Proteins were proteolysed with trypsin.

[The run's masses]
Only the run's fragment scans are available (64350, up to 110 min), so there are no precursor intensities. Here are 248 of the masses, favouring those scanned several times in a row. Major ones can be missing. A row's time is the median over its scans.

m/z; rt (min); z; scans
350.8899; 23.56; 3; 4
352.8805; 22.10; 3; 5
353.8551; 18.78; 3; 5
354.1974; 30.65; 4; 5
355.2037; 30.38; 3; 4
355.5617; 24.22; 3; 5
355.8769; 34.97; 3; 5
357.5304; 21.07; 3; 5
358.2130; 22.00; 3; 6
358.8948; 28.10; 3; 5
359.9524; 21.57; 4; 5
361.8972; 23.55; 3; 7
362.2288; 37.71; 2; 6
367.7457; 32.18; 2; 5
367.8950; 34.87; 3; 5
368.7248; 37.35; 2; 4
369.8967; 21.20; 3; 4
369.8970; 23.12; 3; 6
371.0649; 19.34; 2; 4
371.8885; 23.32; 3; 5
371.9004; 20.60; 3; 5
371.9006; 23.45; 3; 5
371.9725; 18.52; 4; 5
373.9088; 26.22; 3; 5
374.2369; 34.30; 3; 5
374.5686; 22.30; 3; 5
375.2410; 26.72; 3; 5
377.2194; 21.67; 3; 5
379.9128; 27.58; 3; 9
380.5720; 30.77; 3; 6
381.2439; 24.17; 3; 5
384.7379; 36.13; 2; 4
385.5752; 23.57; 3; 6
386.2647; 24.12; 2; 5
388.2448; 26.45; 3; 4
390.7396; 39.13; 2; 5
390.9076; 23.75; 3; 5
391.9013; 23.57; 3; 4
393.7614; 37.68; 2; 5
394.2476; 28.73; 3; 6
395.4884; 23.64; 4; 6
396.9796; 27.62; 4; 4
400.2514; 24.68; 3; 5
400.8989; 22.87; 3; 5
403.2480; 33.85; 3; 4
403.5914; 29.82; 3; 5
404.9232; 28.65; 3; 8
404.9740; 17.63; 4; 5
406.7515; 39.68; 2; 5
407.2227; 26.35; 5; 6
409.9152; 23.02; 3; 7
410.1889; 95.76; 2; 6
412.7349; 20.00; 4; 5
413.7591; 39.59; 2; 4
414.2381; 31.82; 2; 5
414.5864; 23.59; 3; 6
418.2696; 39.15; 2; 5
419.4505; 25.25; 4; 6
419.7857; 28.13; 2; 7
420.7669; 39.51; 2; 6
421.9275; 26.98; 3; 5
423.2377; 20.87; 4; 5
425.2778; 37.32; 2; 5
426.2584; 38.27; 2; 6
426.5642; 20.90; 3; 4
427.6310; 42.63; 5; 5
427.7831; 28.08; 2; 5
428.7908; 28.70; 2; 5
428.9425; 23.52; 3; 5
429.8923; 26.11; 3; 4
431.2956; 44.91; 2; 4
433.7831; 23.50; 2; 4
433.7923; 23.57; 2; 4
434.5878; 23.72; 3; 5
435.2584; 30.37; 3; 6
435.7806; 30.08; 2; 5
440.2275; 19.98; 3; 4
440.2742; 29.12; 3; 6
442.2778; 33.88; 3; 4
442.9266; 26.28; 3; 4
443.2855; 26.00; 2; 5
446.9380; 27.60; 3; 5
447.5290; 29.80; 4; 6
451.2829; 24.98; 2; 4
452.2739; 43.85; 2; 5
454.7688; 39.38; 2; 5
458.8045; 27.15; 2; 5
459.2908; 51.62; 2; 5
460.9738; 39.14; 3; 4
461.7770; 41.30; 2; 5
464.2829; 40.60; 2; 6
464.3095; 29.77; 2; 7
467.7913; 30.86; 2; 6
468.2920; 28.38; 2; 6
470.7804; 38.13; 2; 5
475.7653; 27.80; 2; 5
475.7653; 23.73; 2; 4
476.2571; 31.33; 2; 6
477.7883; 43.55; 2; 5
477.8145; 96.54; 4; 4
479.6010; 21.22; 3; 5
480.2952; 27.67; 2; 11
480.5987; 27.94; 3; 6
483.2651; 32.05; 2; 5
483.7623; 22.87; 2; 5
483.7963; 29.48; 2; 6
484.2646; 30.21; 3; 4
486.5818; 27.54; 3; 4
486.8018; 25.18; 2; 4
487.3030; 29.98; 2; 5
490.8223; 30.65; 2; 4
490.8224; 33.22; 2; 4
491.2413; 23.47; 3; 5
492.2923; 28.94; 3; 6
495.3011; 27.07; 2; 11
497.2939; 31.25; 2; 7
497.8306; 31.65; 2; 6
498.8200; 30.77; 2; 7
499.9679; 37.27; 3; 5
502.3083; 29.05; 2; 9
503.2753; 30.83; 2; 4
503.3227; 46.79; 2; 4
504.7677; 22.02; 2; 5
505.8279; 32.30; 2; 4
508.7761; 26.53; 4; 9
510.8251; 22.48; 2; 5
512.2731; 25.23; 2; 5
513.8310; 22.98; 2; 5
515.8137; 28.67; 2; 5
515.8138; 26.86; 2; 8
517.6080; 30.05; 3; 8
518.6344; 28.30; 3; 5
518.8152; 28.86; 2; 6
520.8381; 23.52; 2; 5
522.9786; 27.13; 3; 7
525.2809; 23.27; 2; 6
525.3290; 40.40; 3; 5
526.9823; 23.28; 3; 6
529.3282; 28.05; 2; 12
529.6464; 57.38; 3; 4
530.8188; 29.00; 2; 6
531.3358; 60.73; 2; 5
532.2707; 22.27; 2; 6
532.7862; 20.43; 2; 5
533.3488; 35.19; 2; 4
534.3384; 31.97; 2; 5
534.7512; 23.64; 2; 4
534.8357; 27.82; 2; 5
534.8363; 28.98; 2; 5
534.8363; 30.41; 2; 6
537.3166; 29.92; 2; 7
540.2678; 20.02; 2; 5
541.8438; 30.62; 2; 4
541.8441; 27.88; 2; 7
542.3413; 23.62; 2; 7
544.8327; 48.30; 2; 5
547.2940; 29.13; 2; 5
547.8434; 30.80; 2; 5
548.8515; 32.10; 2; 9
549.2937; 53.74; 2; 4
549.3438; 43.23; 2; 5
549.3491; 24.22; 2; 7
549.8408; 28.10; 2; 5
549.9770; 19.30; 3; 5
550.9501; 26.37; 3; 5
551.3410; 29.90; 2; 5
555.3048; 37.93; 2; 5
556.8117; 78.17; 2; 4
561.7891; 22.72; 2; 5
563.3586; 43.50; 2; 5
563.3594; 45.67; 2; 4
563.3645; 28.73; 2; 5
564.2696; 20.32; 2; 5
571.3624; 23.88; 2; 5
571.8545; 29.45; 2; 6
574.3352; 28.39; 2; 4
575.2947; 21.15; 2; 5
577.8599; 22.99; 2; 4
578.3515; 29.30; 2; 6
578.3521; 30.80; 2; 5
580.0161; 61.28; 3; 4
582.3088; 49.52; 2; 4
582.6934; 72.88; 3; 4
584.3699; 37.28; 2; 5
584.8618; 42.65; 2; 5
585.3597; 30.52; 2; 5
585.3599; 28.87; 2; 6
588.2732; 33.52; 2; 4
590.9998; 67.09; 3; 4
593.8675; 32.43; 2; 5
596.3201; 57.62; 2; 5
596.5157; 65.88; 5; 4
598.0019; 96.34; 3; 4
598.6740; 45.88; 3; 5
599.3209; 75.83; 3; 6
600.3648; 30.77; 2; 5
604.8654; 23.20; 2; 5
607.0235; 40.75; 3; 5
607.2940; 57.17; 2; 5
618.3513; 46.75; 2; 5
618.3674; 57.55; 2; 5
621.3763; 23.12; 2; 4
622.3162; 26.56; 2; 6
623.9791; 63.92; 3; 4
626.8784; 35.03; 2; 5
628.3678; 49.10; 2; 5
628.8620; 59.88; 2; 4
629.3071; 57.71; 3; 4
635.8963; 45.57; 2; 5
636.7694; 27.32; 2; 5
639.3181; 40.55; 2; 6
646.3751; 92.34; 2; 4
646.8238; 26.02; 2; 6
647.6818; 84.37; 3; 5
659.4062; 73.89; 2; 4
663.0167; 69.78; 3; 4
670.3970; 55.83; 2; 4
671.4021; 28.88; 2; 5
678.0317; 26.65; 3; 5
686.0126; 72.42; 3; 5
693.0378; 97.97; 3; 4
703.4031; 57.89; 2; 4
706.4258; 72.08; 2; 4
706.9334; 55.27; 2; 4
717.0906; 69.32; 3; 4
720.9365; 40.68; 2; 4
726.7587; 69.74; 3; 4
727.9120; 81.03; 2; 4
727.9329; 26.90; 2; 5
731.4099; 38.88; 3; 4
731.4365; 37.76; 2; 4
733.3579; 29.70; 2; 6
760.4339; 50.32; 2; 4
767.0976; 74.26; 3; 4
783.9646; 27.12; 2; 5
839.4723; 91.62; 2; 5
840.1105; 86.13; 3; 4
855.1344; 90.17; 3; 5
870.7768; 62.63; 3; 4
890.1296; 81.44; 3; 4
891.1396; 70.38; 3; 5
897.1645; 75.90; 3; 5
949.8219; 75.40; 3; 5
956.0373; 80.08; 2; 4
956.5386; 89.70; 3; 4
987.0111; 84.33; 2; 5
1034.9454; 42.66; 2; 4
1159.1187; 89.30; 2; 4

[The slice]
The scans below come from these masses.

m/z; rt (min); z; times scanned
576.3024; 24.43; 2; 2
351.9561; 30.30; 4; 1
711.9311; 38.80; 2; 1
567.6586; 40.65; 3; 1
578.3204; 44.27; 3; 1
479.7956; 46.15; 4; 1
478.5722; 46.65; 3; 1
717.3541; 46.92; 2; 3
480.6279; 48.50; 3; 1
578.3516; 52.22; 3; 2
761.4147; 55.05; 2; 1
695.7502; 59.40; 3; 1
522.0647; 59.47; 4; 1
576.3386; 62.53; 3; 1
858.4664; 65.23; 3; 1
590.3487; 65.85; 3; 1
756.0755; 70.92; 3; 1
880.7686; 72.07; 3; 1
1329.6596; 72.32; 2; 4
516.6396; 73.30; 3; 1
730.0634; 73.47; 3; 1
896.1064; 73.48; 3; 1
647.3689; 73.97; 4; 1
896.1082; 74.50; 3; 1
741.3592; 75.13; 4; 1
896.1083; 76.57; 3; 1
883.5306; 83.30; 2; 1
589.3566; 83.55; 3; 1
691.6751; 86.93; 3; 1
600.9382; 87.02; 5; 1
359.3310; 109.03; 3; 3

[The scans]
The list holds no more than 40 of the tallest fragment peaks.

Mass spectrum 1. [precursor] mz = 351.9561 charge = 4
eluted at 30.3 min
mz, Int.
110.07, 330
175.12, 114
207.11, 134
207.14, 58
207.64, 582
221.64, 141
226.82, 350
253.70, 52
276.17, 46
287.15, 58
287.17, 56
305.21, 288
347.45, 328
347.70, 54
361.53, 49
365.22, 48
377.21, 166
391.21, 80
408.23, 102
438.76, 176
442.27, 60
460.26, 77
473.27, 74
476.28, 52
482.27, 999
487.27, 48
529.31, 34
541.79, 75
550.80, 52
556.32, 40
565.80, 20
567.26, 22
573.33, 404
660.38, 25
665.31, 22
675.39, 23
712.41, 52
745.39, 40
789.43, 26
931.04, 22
Fragment annotation: y8^2 482.27, y5 573.33, imm. H 110.07, p-H2O^4 347.45, whole tag 305.21, y7^2 438.76, y3 377.21, b1^2 221.64, y1 175.12, b4-NH3^2 408.23, int SFR 391.21, y8-H2O^2 473.27, b1 442.27, y5^2 287.17, p-NH3^4 347.70, y6-NH3 712.41, y4 476.28, y6^2 365.22, y2 276.17, b2 529.31
Top candidate: [TMTpro]-HSFRPVTTR
Est. probability: 99%
Not ruled out: none

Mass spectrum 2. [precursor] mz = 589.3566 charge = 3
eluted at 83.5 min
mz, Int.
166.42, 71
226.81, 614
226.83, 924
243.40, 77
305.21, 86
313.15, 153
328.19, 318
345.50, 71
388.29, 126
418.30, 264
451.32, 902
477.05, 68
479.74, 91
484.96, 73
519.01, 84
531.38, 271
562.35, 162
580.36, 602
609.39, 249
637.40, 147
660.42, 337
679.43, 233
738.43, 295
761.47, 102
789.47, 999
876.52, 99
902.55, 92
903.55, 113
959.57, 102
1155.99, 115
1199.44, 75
Fragment annotation: b4 789.47, y1 451.32, y2 580.36, b3 660.42, b2 531.38, b1 418.30, y3 679.43, y2-H2O 562.35, b6 959.57, a4 761.47, b5 902.55, whole tag 305.21
Top candidate: [TMTpro]-LLEELGQVEK[TMTpro]
Est. probability: 99%
Not ruled out: none

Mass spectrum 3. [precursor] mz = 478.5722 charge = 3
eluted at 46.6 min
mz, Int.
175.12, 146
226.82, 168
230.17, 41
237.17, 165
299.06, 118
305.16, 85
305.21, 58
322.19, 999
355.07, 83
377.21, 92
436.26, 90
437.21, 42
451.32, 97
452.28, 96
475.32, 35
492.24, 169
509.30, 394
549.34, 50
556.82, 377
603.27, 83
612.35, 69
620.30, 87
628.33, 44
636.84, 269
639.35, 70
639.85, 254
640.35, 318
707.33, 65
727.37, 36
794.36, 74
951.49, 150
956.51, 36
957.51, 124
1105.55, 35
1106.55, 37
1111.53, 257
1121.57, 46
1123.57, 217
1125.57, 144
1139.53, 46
Fragment annotation: b2 509.30, b3 640.35, y4 492.24, y1 175.12, b1 452.28, y3 377.21, y5 620.30, y5-NH3 603.27, y7 794.36, a3 612.35, y6 707.33, whole tag 305.21, b4 727.37
Top candidate: [TMTpro]-FGMSSQDTTR
Est. probability: 99%
Not ruled out: none

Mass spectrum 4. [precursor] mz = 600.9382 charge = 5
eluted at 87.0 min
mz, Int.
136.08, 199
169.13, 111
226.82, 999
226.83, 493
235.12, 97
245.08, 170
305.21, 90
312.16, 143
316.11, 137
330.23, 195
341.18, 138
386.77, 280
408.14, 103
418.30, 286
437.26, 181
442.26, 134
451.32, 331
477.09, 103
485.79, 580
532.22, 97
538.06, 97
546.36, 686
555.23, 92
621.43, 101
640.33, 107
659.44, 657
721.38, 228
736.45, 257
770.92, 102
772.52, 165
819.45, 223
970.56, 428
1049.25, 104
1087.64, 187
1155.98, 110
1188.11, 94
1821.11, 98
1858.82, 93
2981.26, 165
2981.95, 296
Fragment annotation: b2 546.36, b3 659.44, y6^2 485.79, y6 970.56, y1 451.32, b1 418.30, y4 736.45, y11^2 721.38, y13^2 819.45, imm. Y 136.08, b7 1087.64, y5^2 437.26, int DE 245.08, b4 772.52, int PVD 312.16, int ADE 316.11, int DEY 408.14, y12^2 770.92, y3 621.43, int PH 235.12, whole tag 305.21
Top candidate: [TMTpro]-LQILADEYLPVDEGGIPHDGLK[TMTpro]
Est. probability: 99%
Not ruled out: none

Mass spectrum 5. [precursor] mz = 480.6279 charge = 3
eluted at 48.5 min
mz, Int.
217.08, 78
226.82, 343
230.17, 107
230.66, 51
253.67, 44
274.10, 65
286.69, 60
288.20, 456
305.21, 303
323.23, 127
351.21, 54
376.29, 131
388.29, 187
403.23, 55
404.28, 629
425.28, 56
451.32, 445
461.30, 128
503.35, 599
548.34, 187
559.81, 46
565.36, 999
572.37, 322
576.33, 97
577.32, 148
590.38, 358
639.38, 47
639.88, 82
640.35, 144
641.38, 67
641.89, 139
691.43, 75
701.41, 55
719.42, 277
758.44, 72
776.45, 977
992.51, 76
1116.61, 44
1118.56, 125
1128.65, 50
Fragment annotation: y2 565.36, b5 776.45, b1 404.28, b2 503.35, y1 451.32, b3 590.38, b3-H2O 572.37, whole tag 305.21, b4 719.42, y2-NH3 548.34, a1 376.29, int SE 217.08, a4 691.43, b5-H2O 758.44, int SEG 274.10, b4-H2O 701.41
Top candidate: [TMTpro]-VVSEGVNK[TMTpro]
Est. probability: 99%
Not ruled out: none

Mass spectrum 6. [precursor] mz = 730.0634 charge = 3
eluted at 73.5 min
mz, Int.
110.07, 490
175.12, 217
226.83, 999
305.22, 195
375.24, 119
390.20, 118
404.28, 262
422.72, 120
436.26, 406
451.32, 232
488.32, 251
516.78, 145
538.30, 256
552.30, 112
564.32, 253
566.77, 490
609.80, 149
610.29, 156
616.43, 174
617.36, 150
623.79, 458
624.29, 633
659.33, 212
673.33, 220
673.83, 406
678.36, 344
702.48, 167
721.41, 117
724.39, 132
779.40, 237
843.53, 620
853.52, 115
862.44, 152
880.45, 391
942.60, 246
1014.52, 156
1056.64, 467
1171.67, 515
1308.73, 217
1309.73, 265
Fragment annotation: b8^2 isotope 624.29, y7 843.53, y10 1171.67, b7^2 566.77, imm. H 110.07, y9 1056.64, b8^2 623.79, b1 436.26, b5 880.45, b3 678.36, y11 isotope 1309.73, b2 564.32, y4 488.32, y8 942.60, b4 779.40, b9^2 673.33, y11 1308.73, y1 175.12, whole tag 305.22, b5-H2O 862.44, y5 617.36, p-NH3^3 724.39, y3 375.24
Top candidate: [TMTpro]-MQNTTHDNVILELTVR
Est. probability: 99%
Not ruled out: none

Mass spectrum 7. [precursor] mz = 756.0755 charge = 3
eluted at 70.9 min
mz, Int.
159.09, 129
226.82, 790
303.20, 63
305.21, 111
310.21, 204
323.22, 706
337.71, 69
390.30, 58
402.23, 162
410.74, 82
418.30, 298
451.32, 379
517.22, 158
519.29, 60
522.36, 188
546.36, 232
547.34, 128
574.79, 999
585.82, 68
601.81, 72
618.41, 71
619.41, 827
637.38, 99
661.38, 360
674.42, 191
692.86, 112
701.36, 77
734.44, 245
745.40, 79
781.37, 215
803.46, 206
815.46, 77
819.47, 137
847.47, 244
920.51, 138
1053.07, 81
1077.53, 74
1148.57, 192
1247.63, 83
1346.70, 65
Fragment annotation: y3 619.41, y1 451.32, b1 418.30, y4 734.44, b2 546.36, b4 803.46, y3^2 310.21, b7 1148.57, b3 674.42, y2 522.36, y5 920.51, imm. W 159.09, whole tag 305.21, b8 1247.63, b6 1077.53, b9 1346.70, a1 390.30
Top candidate: [TMTpro]-LQQEC[Carbamidomethyl]NAVVWDPAK[TMTpro]
Est. probability: 99%
Not ruled out: none

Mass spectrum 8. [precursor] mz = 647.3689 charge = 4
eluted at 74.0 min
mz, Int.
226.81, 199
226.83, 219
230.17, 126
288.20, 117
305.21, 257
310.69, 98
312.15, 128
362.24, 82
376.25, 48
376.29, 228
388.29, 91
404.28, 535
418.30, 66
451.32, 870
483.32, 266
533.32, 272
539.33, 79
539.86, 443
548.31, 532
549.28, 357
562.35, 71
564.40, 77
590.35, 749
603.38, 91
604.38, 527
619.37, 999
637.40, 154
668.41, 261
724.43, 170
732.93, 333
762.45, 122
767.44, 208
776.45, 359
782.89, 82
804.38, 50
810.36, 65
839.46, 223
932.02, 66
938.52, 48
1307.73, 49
Fragment annotation: y1 451.32, b5^2 604.38, b4^2 539.86, b8^2 776.45, b7^2 732.93, b2 533.32, b3^2 483.32, b6^2 668.41, whole tag 305.21, y4 839.46, b8-H2O^2 767.44, y3 724.43, y2 637.40, int PVD 312.15, y2-NH3^2 310.69, b11^2 932.02, b1 418.30, y5 938.52
Top candidate: [TMTpro]-IDK[TMTpro]LEQESPVDSWK[TMTpro]
Est. probability: 99%
Not ruled out: none

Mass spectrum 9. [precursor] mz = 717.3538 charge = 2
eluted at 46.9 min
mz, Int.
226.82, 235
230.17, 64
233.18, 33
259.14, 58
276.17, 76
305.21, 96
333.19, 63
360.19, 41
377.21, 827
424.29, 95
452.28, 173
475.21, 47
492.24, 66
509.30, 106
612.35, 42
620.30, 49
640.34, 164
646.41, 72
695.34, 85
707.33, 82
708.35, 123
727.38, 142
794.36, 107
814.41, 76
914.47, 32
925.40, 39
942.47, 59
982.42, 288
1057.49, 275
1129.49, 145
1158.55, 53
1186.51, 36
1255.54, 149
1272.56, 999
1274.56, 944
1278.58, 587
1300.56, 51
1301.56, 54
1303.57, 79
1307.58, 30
The same neutral mass as scan 3, at another charge and at about the same time. The peaks in common include that scan's b2, b3, b4, y3, y4, y5, y6 and y7.
Fragment annotation: y3 377.21, y9 982.42, b7 1057.49, b1 452.28, b3 640.34, b4 727.38, p-H2O^2 708.35, y7 794.36, b2 509.30, whole tag 305.21, a1 424.29, y6 707.33, b5 814.41, y2 276.17, y4 492.24, b6 942.47, y2-NH3 259.14, b8 1158.55, y5 620.30, y4-NH3 475.21, a3 612.35, y3-NH3 360.19, y8 925.40, a6 914.47
Top candidate: [TMTpro]-FGMSSQDTTR
Est. probability: 99%
Not ruled out: none

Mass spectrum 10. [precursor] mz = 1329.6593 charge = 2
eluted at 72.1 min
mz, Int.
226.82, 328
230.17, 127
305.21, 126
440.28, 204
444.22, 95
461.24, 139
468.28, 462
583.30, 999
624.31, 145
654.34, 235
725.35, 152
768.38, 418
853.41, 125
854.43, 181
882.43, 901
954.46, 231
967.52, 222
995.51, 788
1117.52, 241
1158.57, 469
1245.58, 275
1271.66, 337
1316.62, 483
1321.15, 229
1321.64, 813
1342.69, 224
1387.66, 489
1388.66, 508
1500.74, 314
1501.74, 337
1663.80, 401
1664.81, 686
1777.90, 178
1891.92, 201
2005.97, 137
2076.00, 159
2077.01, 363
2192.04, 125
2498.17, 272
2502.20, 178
Fragment annotation: b2 583.30, b5 882.43, b6 995.51, y14 isotope 1664.81, y12 isotope 1388.66, y12 1387.66, y11 1316.62, b7 1158.57, b1 468.28, b4 768.38, y14 1663.80, y18 isotope 2077.01, y13 isotope 1501.74, b8 1271.66, y13 1500.74, y10 1245.58, y9 1117.52, b3 654.34, y8 954.46, p-NH3^2 1321.15, b9 1342.69, a6 967.52, a1 440.28, a5 854.43, y18 2076.00, y6 725.35, y5 624.31, y4 461.24, whole tag 305.21, y7 853.41, y4-NH3 444.22
Top candidate: [TMTpro]-YDANNIYLAAQYTQTYNATR
Est. probability: 99%
Not ruled out: none

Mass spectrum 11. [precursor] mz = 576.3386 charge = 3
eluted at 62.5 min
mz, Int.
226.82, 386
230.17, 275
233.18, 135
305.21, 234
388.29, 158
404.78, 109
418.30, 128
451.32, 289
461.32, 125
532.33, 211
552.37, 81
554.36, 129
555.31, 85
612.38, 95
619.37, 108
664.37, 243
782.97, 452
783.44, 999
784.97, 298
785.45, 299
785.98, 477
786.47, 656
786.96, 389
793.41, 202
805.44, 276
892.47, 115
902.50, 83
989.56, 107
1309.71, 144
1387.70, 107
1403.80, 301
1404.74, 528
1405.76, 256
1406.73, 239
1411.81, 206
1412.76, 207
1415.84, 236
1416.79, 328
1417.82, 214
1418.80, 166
Fragment annotation: b3 664.37, whole tag 305.21, y6^2 532.33, b4 793.41, y8 1309.71, b1 418.30, b5 892.47
Top candidate: [TMTpro]-LMDEVVK[TMTpro]ER
Est. probability: 90%
Not ruled out: none

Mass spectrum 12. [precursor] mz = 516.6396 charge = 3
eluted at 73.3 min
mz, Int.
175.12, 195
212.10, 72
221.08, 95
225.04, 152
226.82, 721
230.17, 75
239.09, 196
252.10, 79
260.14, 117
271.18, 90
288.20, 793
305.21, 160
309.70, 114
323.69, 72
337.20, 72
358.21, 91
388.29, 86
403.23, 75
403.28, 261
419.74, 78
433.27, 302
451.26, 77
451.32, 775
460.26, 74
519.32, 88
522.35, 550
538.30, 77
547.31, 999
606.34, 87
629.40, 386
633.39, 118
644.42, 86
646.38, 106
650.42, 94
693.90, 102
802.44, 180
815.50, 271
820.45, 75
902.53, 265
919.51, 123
Fragment annotation: b2 547.31, y2 288.20, y5 629.40, b1 433.27, y7 815.50, y8 902.53, y1 175.12, b5-H2O 802.44, whole tag 305.21, b6 919.51, b3 646.38, y2-NH3 271.18, a2 519.32, b5 820.45, y3 403.23
Top candidate: [TMTpro]-QNVSSVIIDLR
Est. probability: 99%
Not ruled out: none

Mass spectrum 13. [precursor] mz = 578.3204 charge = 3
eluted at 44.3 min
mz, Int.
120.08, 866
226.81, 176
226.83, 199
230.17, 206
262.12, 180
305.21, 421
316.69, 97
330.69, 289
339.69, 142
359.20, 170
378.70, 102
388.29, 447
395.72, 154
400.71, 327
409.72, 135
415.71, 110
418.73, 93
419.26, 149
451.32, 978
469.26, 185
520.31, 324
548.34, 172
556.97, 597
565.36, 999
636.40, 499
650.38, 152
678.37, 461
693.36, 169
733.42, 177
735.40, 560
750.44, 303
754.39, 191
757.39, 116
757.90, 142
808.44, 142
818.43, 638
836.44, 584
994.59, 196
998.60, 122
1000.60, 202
Fragment annotation: y2 565.36, y1 451.32, imm. F 120.08, b7-H2O 818.43, b7 836.44, b6 735.40, y3 636.40, b5 678.37, whole tag 305.21, b3 520.31, y4 750.44, int FN 262.12, y4-NH3 733.42, y2-NH3 548.34, a5 650.38, b2 419.26, a7 808.44
Top candidate: [TMTpro]-GGTGTGTFNANK[TMTpro]
Est. probability: 99%
Not ruled out: none

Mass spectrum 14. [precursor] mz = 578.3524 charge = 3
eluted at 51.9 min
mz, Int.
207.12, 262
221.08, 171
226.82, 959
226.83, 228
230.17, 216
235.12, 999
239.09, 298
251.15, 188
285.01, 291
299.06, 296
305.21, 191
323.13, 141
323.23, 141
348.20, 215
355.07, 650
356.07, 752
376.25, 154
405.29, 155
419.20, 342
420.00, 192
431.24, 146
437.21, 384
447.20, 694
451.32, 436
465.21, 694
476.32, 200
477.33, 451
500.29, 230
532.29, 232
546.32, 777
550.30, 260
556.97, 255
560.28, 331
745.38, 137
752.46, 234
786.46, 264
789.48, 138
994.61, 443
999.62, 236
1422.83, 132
Fragment annotation: -
Top candidate: none found

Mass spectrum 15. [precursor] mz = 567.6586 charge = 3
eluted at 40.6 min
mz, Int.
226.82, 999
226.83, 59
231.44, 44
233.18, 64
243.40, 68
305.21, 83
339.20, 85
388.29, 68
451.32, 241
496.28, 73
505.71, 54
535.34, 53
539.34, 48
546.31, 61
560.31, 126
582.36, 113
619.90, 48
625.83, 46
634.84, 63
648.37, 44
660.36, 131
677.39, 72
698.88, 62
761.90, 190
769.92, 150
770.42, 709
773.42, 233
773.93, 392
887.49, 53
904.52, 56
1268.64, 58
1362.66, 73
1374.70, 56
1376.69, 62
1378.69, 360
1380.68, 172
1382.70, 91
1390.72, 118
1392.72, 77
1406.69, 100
Fragment annotation: y1 451.32, b3-NH3 660.36, b7^2 560.31, y2 582.36, b3^2 339.20, whole tag 305.21, b6^2 496.28, b3 677.39, b5 904.52, b5-NH3 887.49, b8^2 625.83, y8^2 648.37
Top candidate: [TMTpro]-TRDLNSQMK[TMTpro]
Est. probability: 99%
Not ruled out: none

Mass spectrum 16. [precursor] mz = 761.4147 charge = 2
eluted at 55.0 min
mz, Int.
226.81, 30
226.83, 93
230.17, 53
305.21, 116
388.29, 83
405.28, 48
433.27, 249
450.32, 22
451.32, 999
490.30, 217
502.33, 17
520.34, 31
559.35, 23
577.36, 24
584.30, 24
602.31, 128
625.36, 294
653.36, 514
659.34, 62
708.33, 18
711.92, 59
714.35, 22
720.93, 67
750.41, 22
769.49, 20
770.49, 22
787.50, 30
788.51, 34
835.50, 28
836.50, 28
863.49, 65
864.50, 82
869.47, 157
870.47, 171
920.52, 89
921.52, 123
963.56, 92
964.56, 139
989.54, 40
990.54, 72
Fragment annotation: y1 451.32, b3 653.36, a3 625.36, b1 433.27, b2 490.30, y5 isotope 870.47, y5 869.47, y2 602.31, whole tag 305.21, b6 920.52, b5 863.49, y3 659.34, a1 405.28, a5 isotope 836.50, a5 835.50, y2-H2O 584.30, b4 750.41
Top candidate: [TMTpro]-QGYPIGC[Trioxidation]K[TMTpro]
Est. probability: 90%
Not ruled out: none

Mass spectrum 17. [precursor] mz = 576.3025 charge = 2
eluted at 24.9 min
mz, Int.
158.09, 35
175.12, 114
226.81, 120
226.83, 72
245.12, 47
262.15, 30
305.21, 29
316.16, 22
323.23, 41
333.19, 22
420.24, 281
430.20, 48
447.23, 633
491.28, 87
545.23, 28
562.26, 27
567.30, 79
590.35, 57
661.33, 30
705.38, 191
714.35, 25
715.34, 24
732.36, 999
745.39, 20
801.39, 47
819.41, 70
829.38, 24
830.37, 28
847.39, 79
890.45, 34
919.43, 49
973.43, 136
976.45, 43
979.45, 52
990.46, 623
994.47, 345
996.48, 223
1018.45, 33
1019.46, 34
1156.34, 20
Fragment annotation: y7 732.36, y4 447.23, b1 420.24, b4 705.38, y1 175.12, b2 491.28, p-H2O^2 567.30, b5 819.41, b3 590.35, y4-NH3 430.20, y2-NH3 245.12, y1-NH3 158.09, b6 890.45, y6 661.33, y2 262.15, whole tag 305.21, y5-NH3 545.23, y5 562.26, y7-H2O 714.35, y7-NH3 715.34, y3 333.19, y3-NH3 316.16
Top candidate: [TMTpro]-N[Deamidated]AVDNASR
Est. probability: 99%
Not ruled out: none

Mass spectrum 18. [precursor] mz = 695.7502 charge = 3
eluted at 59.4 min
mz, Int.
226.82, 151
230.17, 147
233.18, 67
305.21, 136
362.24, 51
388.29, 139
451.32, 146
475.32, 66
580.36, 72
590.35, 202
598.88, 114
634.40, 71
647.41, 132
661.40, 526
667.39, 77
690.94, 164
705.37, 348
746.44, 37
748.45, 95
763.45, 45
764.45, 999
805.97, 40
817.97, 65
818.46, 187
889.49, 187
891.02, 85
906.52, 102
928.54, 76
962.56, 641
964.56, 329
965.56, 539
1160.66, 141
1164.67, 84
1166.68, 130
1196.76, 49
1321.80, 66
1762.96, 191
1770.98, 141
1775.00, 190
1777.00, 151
Fragment annotation: y4 764.45, b7^2 661.40, b4 705.37, b3 590.35, b5 818.46, b6 889.49, y7^2 690.94, y1 451.32, whole tag 305.21, y5^2 598.88, y8^2 748.45, y3 667.39, y2 580.36, y6^2 634.40, b7 1321.80, b2 475.32, b10^2 817.97, b1 362.24, y5 1196.76, y9^2 805.97, y4-H2O 746.44
Top candidate: [TMTpro]-GLDDLAK[TMTpro]PSEK[TMTpro]
Est. probability: 99%
Not ruled out: none

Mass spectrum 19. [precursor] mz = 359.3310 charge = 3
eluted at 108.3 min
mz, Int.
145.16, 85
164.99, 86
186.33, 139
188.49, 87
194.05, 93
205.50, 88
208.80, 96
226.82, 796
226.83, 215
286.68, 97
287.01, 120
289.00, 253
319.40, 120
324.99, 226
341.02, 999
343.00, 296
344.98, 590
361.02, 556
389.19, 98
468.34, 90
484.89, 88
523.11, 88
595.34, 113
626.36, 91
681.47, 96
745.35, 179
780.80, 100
Fragment annotation: -
Top candidate: unknown

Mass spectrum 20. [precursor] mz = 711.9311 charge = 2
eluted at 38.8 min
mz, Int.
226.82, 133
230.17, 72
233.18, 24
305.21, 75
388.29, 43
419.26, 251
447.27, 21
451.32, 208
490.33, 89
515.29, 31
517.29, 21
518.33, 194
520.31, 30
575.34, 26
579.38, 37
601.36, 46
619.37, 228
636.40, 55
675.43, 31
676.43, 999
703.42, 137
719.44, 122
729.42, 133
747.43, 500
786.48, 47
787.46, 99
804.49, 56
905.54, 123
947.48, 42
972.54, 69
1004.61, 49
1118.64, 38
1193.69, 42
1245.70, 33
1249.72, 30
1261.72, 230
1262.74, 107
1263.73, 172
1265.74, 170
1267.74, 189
Fragment annotation: y3 676.43, b4 747.43, b1 419.26, b3 619.37, y1 451.32, b2 518.33, p-NH3^2 703.42, b4-H2O 729.42, y5 905.54, a4 719.44, y4-NH3 787.46, a2 490.33, whole tag 305.21, b6 972.54, y4 804.49, y6 1004.61, y4-H2O 786.48, b3-H2O 601.36, y2 579.38
Top candidate: [TMTpro]-NVTQPQK[TMTpro]
Est. probability: 99%
Not ruled out: none

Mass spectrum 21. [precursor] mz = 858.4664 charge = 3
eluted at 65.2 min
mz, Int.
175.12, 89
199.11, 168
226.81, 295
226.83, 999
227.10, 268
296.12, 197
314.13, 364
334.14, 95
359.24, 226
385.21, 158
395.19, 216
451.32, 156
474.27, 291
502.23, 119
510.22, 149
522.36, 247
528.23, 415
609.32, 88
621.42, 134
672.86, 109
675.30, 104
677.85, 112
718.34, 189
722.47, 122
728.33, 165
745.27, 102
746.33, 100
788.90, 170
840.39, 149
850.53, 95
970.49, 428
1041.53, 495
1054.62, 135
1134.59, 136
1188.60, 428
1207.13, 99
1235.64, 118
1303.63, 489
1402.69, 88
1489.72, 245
Fragment annotation: y2 522.36, b11^2 788.90, y1 451.32, b7 1134.59, y7 1054.62, y3 621.42, y4 722.47, b8 1235.64, b9-H2O^2 677.85, y5 850.53, b8-H2O^2 609.32
Top candidate: [Acetyl]-VDK[TMTpro]SQETTHFGFQTVAK[TMTpro]
Est. probability: 99%
Not ruled out: none

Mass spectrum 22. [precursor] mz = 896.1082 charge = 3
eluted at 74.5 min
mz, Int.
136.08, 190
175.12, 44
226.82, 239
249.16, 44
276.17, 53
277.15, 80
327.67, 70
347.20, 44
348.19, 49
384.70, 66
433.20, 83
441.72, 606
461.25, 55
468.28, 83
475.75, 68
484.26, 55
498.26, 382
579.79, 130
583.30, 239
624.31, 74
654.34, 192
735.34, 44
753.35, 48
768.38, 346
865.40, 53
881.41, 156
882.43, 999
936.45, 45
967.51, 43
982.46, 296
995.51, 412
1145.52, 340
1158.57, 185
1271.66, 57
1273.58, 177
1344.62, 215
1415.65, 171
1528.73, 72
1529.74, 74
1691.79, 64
Compared with scan 10, the neutral mass is about 28.00 Da heavier. Recurring here: scan 10's b3, b4, b5, b6, b7, b8, y4 and y5. Shifted by that mass: scan 10's y6 to 753.35, y7 to 881.41, y8 to 982.46, y9 to 1145.52, y10 to 1273.58.
Fragment annotation: b5 882.43, b6 995.51, b4 768.38, y9 1145.52, y8 982.46, b2 583.30, y11 1344.62, b3 654.34, imm. Y 136.08, b7 1158.57, y10 1273.58, y12 1415.65, y7 881.41, b1 468.28, int IY 277.15, y13 isotope 1529.74, y5 624.31, y13 1528.73, y14 1691.79, b8 1271.66, y4 461.25, y2 276.17, b5-NH3 865.40, int YLA 348.19, y6 753.35, y6-H2O 735.34, int IY-CO 249.16, y1 175.12, y3 347.20, a6 967.51
Top candidate: [TMTpro]-YDANNIYLAAQYTQT[Formyl]YNATR
Est. probability: 90%
Not ruled out: none

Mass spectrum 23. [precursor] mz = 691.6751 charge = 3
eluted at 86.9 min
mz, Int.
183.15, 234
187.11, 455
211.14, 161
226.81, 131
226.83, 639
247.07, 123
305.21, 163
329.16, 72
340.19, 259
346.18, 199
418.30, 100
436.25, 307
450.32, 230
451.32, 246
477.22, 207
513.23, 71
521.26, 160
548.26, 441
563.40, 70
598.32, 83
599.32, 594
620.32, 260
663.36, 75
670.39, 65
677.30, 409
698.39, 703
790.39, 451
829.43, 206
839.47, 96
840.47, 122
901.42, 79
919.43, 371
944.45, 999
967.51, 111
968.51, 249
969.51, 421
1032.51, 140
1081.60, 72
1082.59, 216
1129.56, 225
Fragment annotation: b5 944.45, b3 698.39, b2 599.32, y7 790.39, y5 548.26, y6 677.30, y8 919.43, b1 436.25, int PLE 340.19, int PL-CO 183.15, y10 1129.56, y4 477.22, b4 829.43, y3 346.18, whole tag 305.21, int PL 211.14, y9 1032.51, int MD 247.07, y8-H2O 901.42, y3-NH3 329.16, a3 670.39
Top candidate: [TMTpro]-MYVMDPLELEAMGNR
Est. probability: 99%
Not ruled out: none

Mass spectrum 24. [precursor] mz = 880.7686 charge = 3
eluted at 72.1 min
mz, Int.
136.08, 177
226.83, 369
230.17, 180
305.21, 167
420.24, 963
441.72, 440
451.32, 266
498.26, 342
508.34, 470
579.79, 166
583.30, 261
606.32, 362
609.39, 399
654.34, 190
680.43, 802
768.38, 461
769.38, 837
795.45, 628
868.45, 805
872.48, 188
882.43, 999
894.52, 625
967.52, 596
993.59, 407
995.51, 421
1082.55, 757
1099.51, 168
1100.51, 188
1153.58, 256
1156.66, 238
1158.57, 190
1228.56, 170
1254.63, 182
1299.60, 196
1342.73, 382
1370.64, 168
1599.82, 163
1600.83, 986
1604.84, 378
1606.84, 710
Fragment annotation: b5 882.43, a6 967.52, b4 768.38, b6 995.51, b2 583.30, b7 1158.57, b3 654.34, y9 isotope 1100.51, b8-NH3 1254.63, imm. Y 136.08, y9 1099.51, whole tag 305.21
Top candidate: [TMTpro]-YDANNIYLAAQYT[Dehydrated]QTYNATR
Est. probability: 10%
Not ruled out: [TMTpro]-YDANNIYLAAQYTQTYNAT[Dehydrated]R (prob. 10%); [TMTpro]-YDANNIYLAAQYTQT[Dehydrated]YNATR (prob. 10%)
These differ only in where the modification sits.

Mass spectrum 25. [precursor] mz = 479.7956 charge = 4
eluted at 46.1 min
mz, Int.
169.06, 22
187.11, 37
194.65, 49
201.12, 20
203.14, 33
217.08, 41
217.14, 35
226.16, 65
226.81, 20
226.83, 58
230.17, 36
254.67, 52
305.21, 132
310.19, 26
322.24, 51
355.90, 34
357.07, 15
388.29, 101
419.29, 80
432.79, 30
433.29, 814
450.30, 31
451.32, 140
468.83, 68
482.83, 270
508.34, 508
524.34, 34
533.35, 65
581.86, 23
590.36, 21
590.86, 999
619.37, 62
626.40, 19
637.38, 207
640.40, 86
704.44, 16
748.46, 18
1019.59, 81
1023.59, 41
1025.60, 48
Fragment annotation: b5^2 590.86, b2^2 433.29, y2 508.34, b3^2 482.83, y3 637.38, y1 451.32, whole tag 305.21, b6^2 640.40, y1^2 226.16, b4^2 533.35, y3-H2O 619.37, y2^2 254.67, int TD 217.08, b4-H2O^2 524.34, y3-H2O^2 310.19, b5-H2O^2 581.86, int VT 201.12, int K[TMTpro]VTD 748.46
Top candidate: [TMTpro]-QK[TMTpro]VTDVEGK[TMTpro]
Est. probability: 99%
Not ruled out: none

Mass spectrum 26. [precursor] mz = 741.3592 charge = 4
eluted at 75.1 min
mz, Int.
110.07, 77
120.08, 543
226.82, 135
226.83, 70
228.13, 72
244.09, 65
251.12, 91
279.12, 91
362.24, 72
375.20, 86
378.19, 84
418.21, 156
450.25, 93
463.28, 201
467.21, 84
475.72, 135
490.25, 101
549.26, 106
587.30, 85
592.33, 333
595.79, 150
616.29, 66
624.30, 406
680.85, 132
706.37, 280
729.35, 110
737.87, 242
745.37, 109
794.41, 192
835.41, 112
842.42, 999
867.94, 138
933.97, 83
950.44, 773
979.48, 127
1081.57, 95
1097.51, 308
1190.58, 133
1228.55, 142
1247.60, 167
Fragment annotation: y8 842.42, b6 950.44, imm. F 120.08, y12^2 624.30, b3 592.33, b7 1097.51, b4 706.37, y14^2 737.87, b2 463.28, y15^2 794.41, y12 1247.60, y11^2 595.79, b8 1228.55, y16^2 867.94, y11 1190.58, y13^2 680.85, y9 979.48, b5 835.41, y14-NH3^2 729.35, y7 745.37, y9^2 490.25, y4 450.25, int FM-CO 251.12, int FM 279.12, int FLN 375.20, y5 587.30, imm. H 110.07, b1 362.24, int LN 228.13, int EN 244.09
Top candidate: [TMTpro]-GTENEDFMFLNLGPNHPSAHGAFR
Est. probability: 99%
Not ruled out: none

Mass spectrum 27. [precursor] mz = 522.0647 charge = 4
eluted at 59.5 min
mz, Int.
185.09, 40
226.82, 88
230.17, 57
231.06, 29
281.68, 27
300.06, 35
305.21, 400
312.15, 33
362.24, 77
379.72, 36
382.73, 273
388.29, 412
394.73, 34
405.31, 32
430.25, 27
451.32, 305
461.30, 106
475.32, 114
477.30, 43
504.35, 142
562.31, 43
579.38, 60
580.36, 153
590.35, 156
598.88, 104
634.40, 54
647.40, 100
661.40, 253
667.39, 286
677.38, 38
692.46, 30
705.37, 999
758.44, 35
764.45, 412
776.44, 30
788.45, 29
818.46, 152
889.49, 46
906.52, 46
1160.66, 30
The same neutral mass as scan 18, at another charge and at about the same time. Recurring here: that scan's b6, b7^2, y1, y2, y3, y4, y5^2 and y6^2.
Fragment annotation: b4 705.37, y4 764.45, whole tag 305.21, y1 451.32, y3 667.39, y4^2 382.73, b7^2 661.40, b3 590.35, y2 580.36, b5 818.46, int AK[TMTpro] 504.35, b2 475.32, y5^2 598.88, b1 362.24, y6^2 634.40, b6 889.49, int PS 185.09, a4 677.38, int DD 231.06, y2-H2O^2 281.68
Top candidate: [TMTpro]-GLDDLAK[TMTpro]PSEK[TMTpro]
Est. probability: 99%
Not ruled out: none

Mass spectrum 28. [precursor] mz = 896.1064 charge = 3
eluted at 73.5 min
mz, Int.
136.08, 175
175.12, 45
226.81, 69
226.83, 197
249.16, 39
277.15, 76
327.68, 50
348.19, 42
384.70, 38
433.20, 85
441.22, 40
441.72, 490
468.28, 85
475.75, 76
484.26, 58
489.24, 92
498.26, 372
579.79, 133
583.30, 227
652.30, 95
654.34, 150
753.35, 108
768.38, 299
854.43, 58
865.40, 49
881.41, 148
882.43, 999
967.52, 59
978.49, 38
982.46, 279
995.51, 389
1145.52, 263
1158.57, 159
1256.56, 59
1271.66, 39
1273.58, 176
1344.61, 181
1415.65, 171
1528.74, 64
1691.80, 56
The same precursor as scan 22. A modification may sit on another residue here, which would move the fragments between the two sites. The peaks in common include that scan's y7, y8, y9, y10, y11, y12, y13 and y14.
Fragment annotation: b5 882.43, b6 995.51, b4 768.38, y8 982.46, y9 1145.52, b2 583.30, y11 1344.61, y10 1273.58, imm. Y 136.08, y12 1415.65, b7 1158.57, b3 654.34, y7 881.41, y6 753.35, y5 652.30, y4 489.24, b1 468.28, int IY 277.15, y13 1528.74, a6 967.52, y10-NH3 1256.56, a5 854.43, y14 1691.80, b5-NH3 865.40, y1 175.12, int YLA 348.19, int IY-CO 249.16, b8 1271.66, b6-NH3 978.49
Top candidate: [TMTpro]-YDANNIYLAAQYTQTYNAT[Formyl]R
Est. probability: 85%
Not ruled out: none

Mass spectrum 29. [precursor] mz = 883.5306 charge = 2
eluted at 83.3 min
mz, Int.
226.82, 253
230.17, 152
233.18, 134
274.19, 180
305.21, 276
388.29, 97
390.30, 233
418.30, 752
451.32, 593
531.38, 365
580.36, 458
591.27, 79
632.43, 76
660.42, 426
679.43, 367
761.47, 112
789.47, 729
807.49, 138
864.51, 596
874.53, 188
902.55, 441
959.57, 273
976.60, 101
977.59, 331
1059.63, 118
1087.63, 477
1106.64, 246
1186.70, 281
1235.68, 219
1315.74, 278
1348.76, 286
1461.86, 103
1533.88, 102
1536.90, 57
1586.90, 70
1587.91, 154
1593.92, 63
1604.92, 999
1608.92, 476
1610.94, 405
Same neutral mass as scan 2, in a different charge state and at about the same time. The peaks in common include scan 2's b2, b3, b4, b5, b6, y1, y2 and y3.
Fragment annotation: b1 418.30, b4 789.47, y5 864.51, y1 451.32, b7 1087.63, y2 580.36, b5 902.55, b3 660.42, y3 679.43, b2 531.38, y6 977.59, y9 1348.76, b8 1186.70, b9 1315.74, whole tag 305.21, b6 959.57, y7 1106.64, a1 390.30, y8 1235.68, p-H2O^2 874.53, y4 807.49, a7 1059.63, a4 761.47, a3 632.43
Top candidate: [TMTpro]-LLEELGQVEK[TMTpro]
Est. probability: 99%
Not ruled out: none

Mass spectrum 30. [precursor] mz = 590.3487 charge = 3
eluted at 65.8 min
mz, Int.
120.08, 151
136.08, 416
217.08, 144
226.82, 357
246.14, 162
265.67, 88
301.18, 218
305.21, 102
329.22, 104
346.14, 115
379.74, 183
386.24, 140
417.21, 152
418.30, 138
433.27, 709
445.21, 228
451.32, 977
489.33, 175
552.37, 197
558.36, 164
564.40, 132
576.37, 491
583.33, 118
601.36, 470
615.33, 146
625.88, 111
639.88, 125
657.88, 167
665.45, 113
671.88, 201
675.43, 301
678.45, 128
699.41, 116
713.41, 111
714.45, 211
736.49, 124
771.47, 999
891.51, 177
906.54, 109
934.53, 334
Fragment annotation: y1 451.32, b3 576.37, b4 675.43, b6 891.51, b2 489.33, b3-H2O 558.36, b1 418.30, y2 564.40, y3 678.45, whole tag 305.21
Top candidate: [TMTpro]-LASVTDAENIK[TMTpro]
Est. probability: 99%
Not ruled out: none
Probable second peptide in the scan: [TMTpro]-QPALGYLN/2 at m/z 590.34, with y2 246.14, b3 601.36, b4 714.45, b5 771.47, b6 934.53

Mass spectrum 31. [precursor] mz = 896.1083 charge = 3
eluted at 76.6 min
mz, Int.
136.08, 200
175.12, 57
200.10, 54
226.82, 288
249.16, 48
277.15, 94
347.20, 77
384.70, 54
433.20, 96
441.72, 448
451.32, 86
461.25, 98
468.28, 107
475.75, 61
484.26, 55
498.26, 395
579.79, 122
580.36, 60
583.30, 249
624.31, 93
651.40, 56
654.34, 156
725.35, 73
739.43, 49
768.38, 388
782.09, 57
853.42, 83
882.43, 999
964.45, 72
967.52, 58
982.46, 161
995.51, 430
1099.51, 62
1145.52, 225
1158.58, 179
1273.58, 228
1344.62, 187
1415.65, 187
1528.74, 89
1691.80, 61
The same precursor as scan 22, but 2 min later. A modification may sit on another residue here, which would move the fragments between the two sites. Shared peaks include that scan's y5, y8, y9, y10, y11, y12, y13 and y14.
Fragment annotation: b5 882.43, b6 995.51, b4 768.38, b2 583.30, y10 1273.58, y9 1145.52, imm. Y 136.08, y11 1344.62, y12 1415.65, b7 1158.58, y8 982.46, b3 654.34, b1 468.28, y4 461.25, int IY 277.15, y5 624.31, y13 1528.74, y7 853.42, y3 347.20, y6 725.35, y8-H2O 964.45, y14 1691.80, a6 967.52, y1 175.12, int AQ 200.10, int IY-CO 249.16
Top candidate: [TMTpro]-YDANNIYLAAQYT[Formyl]QTYNATR
Est. probability: 90%
Not ruled out: none

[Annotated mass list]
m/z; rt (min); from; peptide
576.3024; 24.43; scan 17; [TMTpro]-N[Deamidated]AVDNASR
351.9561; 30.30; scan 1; [TMTpro]-HSFRPVTTR
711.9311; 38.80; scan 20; [TMTpro]-NVTQPQK[TMTpro]
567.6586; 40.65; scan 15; [TMTpro]-TRDLNSQMK[TMTpro]
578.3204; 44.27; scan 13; [TMTpro]-GGTGTGTFNANK[TMTpro]
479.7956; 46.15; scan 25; [TMTpro]-QK[TMTpro]VTDVEGK[TMTpro]
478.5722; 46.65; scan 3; [TMTpro]-FGMSSQDTTR
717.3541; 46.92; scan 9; [TMTpro]-FGMSSQDTTR
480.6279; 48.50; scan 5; [TMTpro]-VVSEGVNK[TMTpro]
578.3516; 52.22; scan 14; unknown
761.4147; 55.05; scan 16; [TMTpro]-QGYPIGC[Trioxidation]K[TMTpro]
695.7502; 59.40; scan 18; [TMTpro]-GLDDLAK[TMTpro]PSEK[TMTpro]
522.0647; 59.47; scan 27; [TMTpro]-GLDDLAK[TMTpro]PSEK[TMTpro]
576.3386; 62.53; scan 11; [TMTpro]-LMDEVVK[TMTpro]ER
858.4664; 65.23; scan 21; [Acetyl]-VDK[TMTpro]SQETTHFGFQTVAK[TMTpro]
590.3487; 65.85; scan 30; [TMTpro]-LASVTDAENIK[TMTpro]
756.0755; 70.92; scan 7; [TMTpro]-LQQEC[Carbamidomethyl]NAVVWDPAK[TMTpro]
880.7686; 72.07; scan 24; [TMTpro]-YDANNIYLAAQYT[Dehydrated]QTYNATR (only a guess)
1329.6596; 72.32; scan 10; [TMTpro]-YDANNIYLAAQYTQTYNATR
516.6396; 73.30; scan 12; [TMTpro]-QNVSSVIIDLR
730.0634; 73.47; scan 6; [TMTpro]-MQNTTHDNVILELTVR
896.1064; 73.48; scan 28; [TMTpro]-YDANNIYLAAQYTQTYNAT[Formyl]R
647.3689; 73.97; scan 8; [TMTpro]-IDK[TMTpro]LEQESPVDSWK[TMTpro]
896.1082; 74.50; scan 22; [TMTpro]-YDANNIYLAAQYTQT[Formyl]YNATR
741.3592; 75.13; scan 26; [TMTpro]-GTENEDFMFLNLGPNHPSAHGAFR
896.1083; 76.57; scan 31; [TMTpro]-YDANNIYLAAQYT[Formyl]QTYNATR
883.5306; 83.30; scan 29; [TMTpro]-LLEELGQVEK[TMTpro]
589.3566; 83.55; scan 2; [TMTpro]-LLEELGQVEK[TMTpro]
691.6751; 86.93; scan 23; [TMTpro]-MYVMDPLELEAMGNR
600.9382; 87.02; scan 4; [TMTpro]-LQILADEYLPVDEGGIPHDGLK[TMTpro]
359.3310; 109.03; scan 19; unknown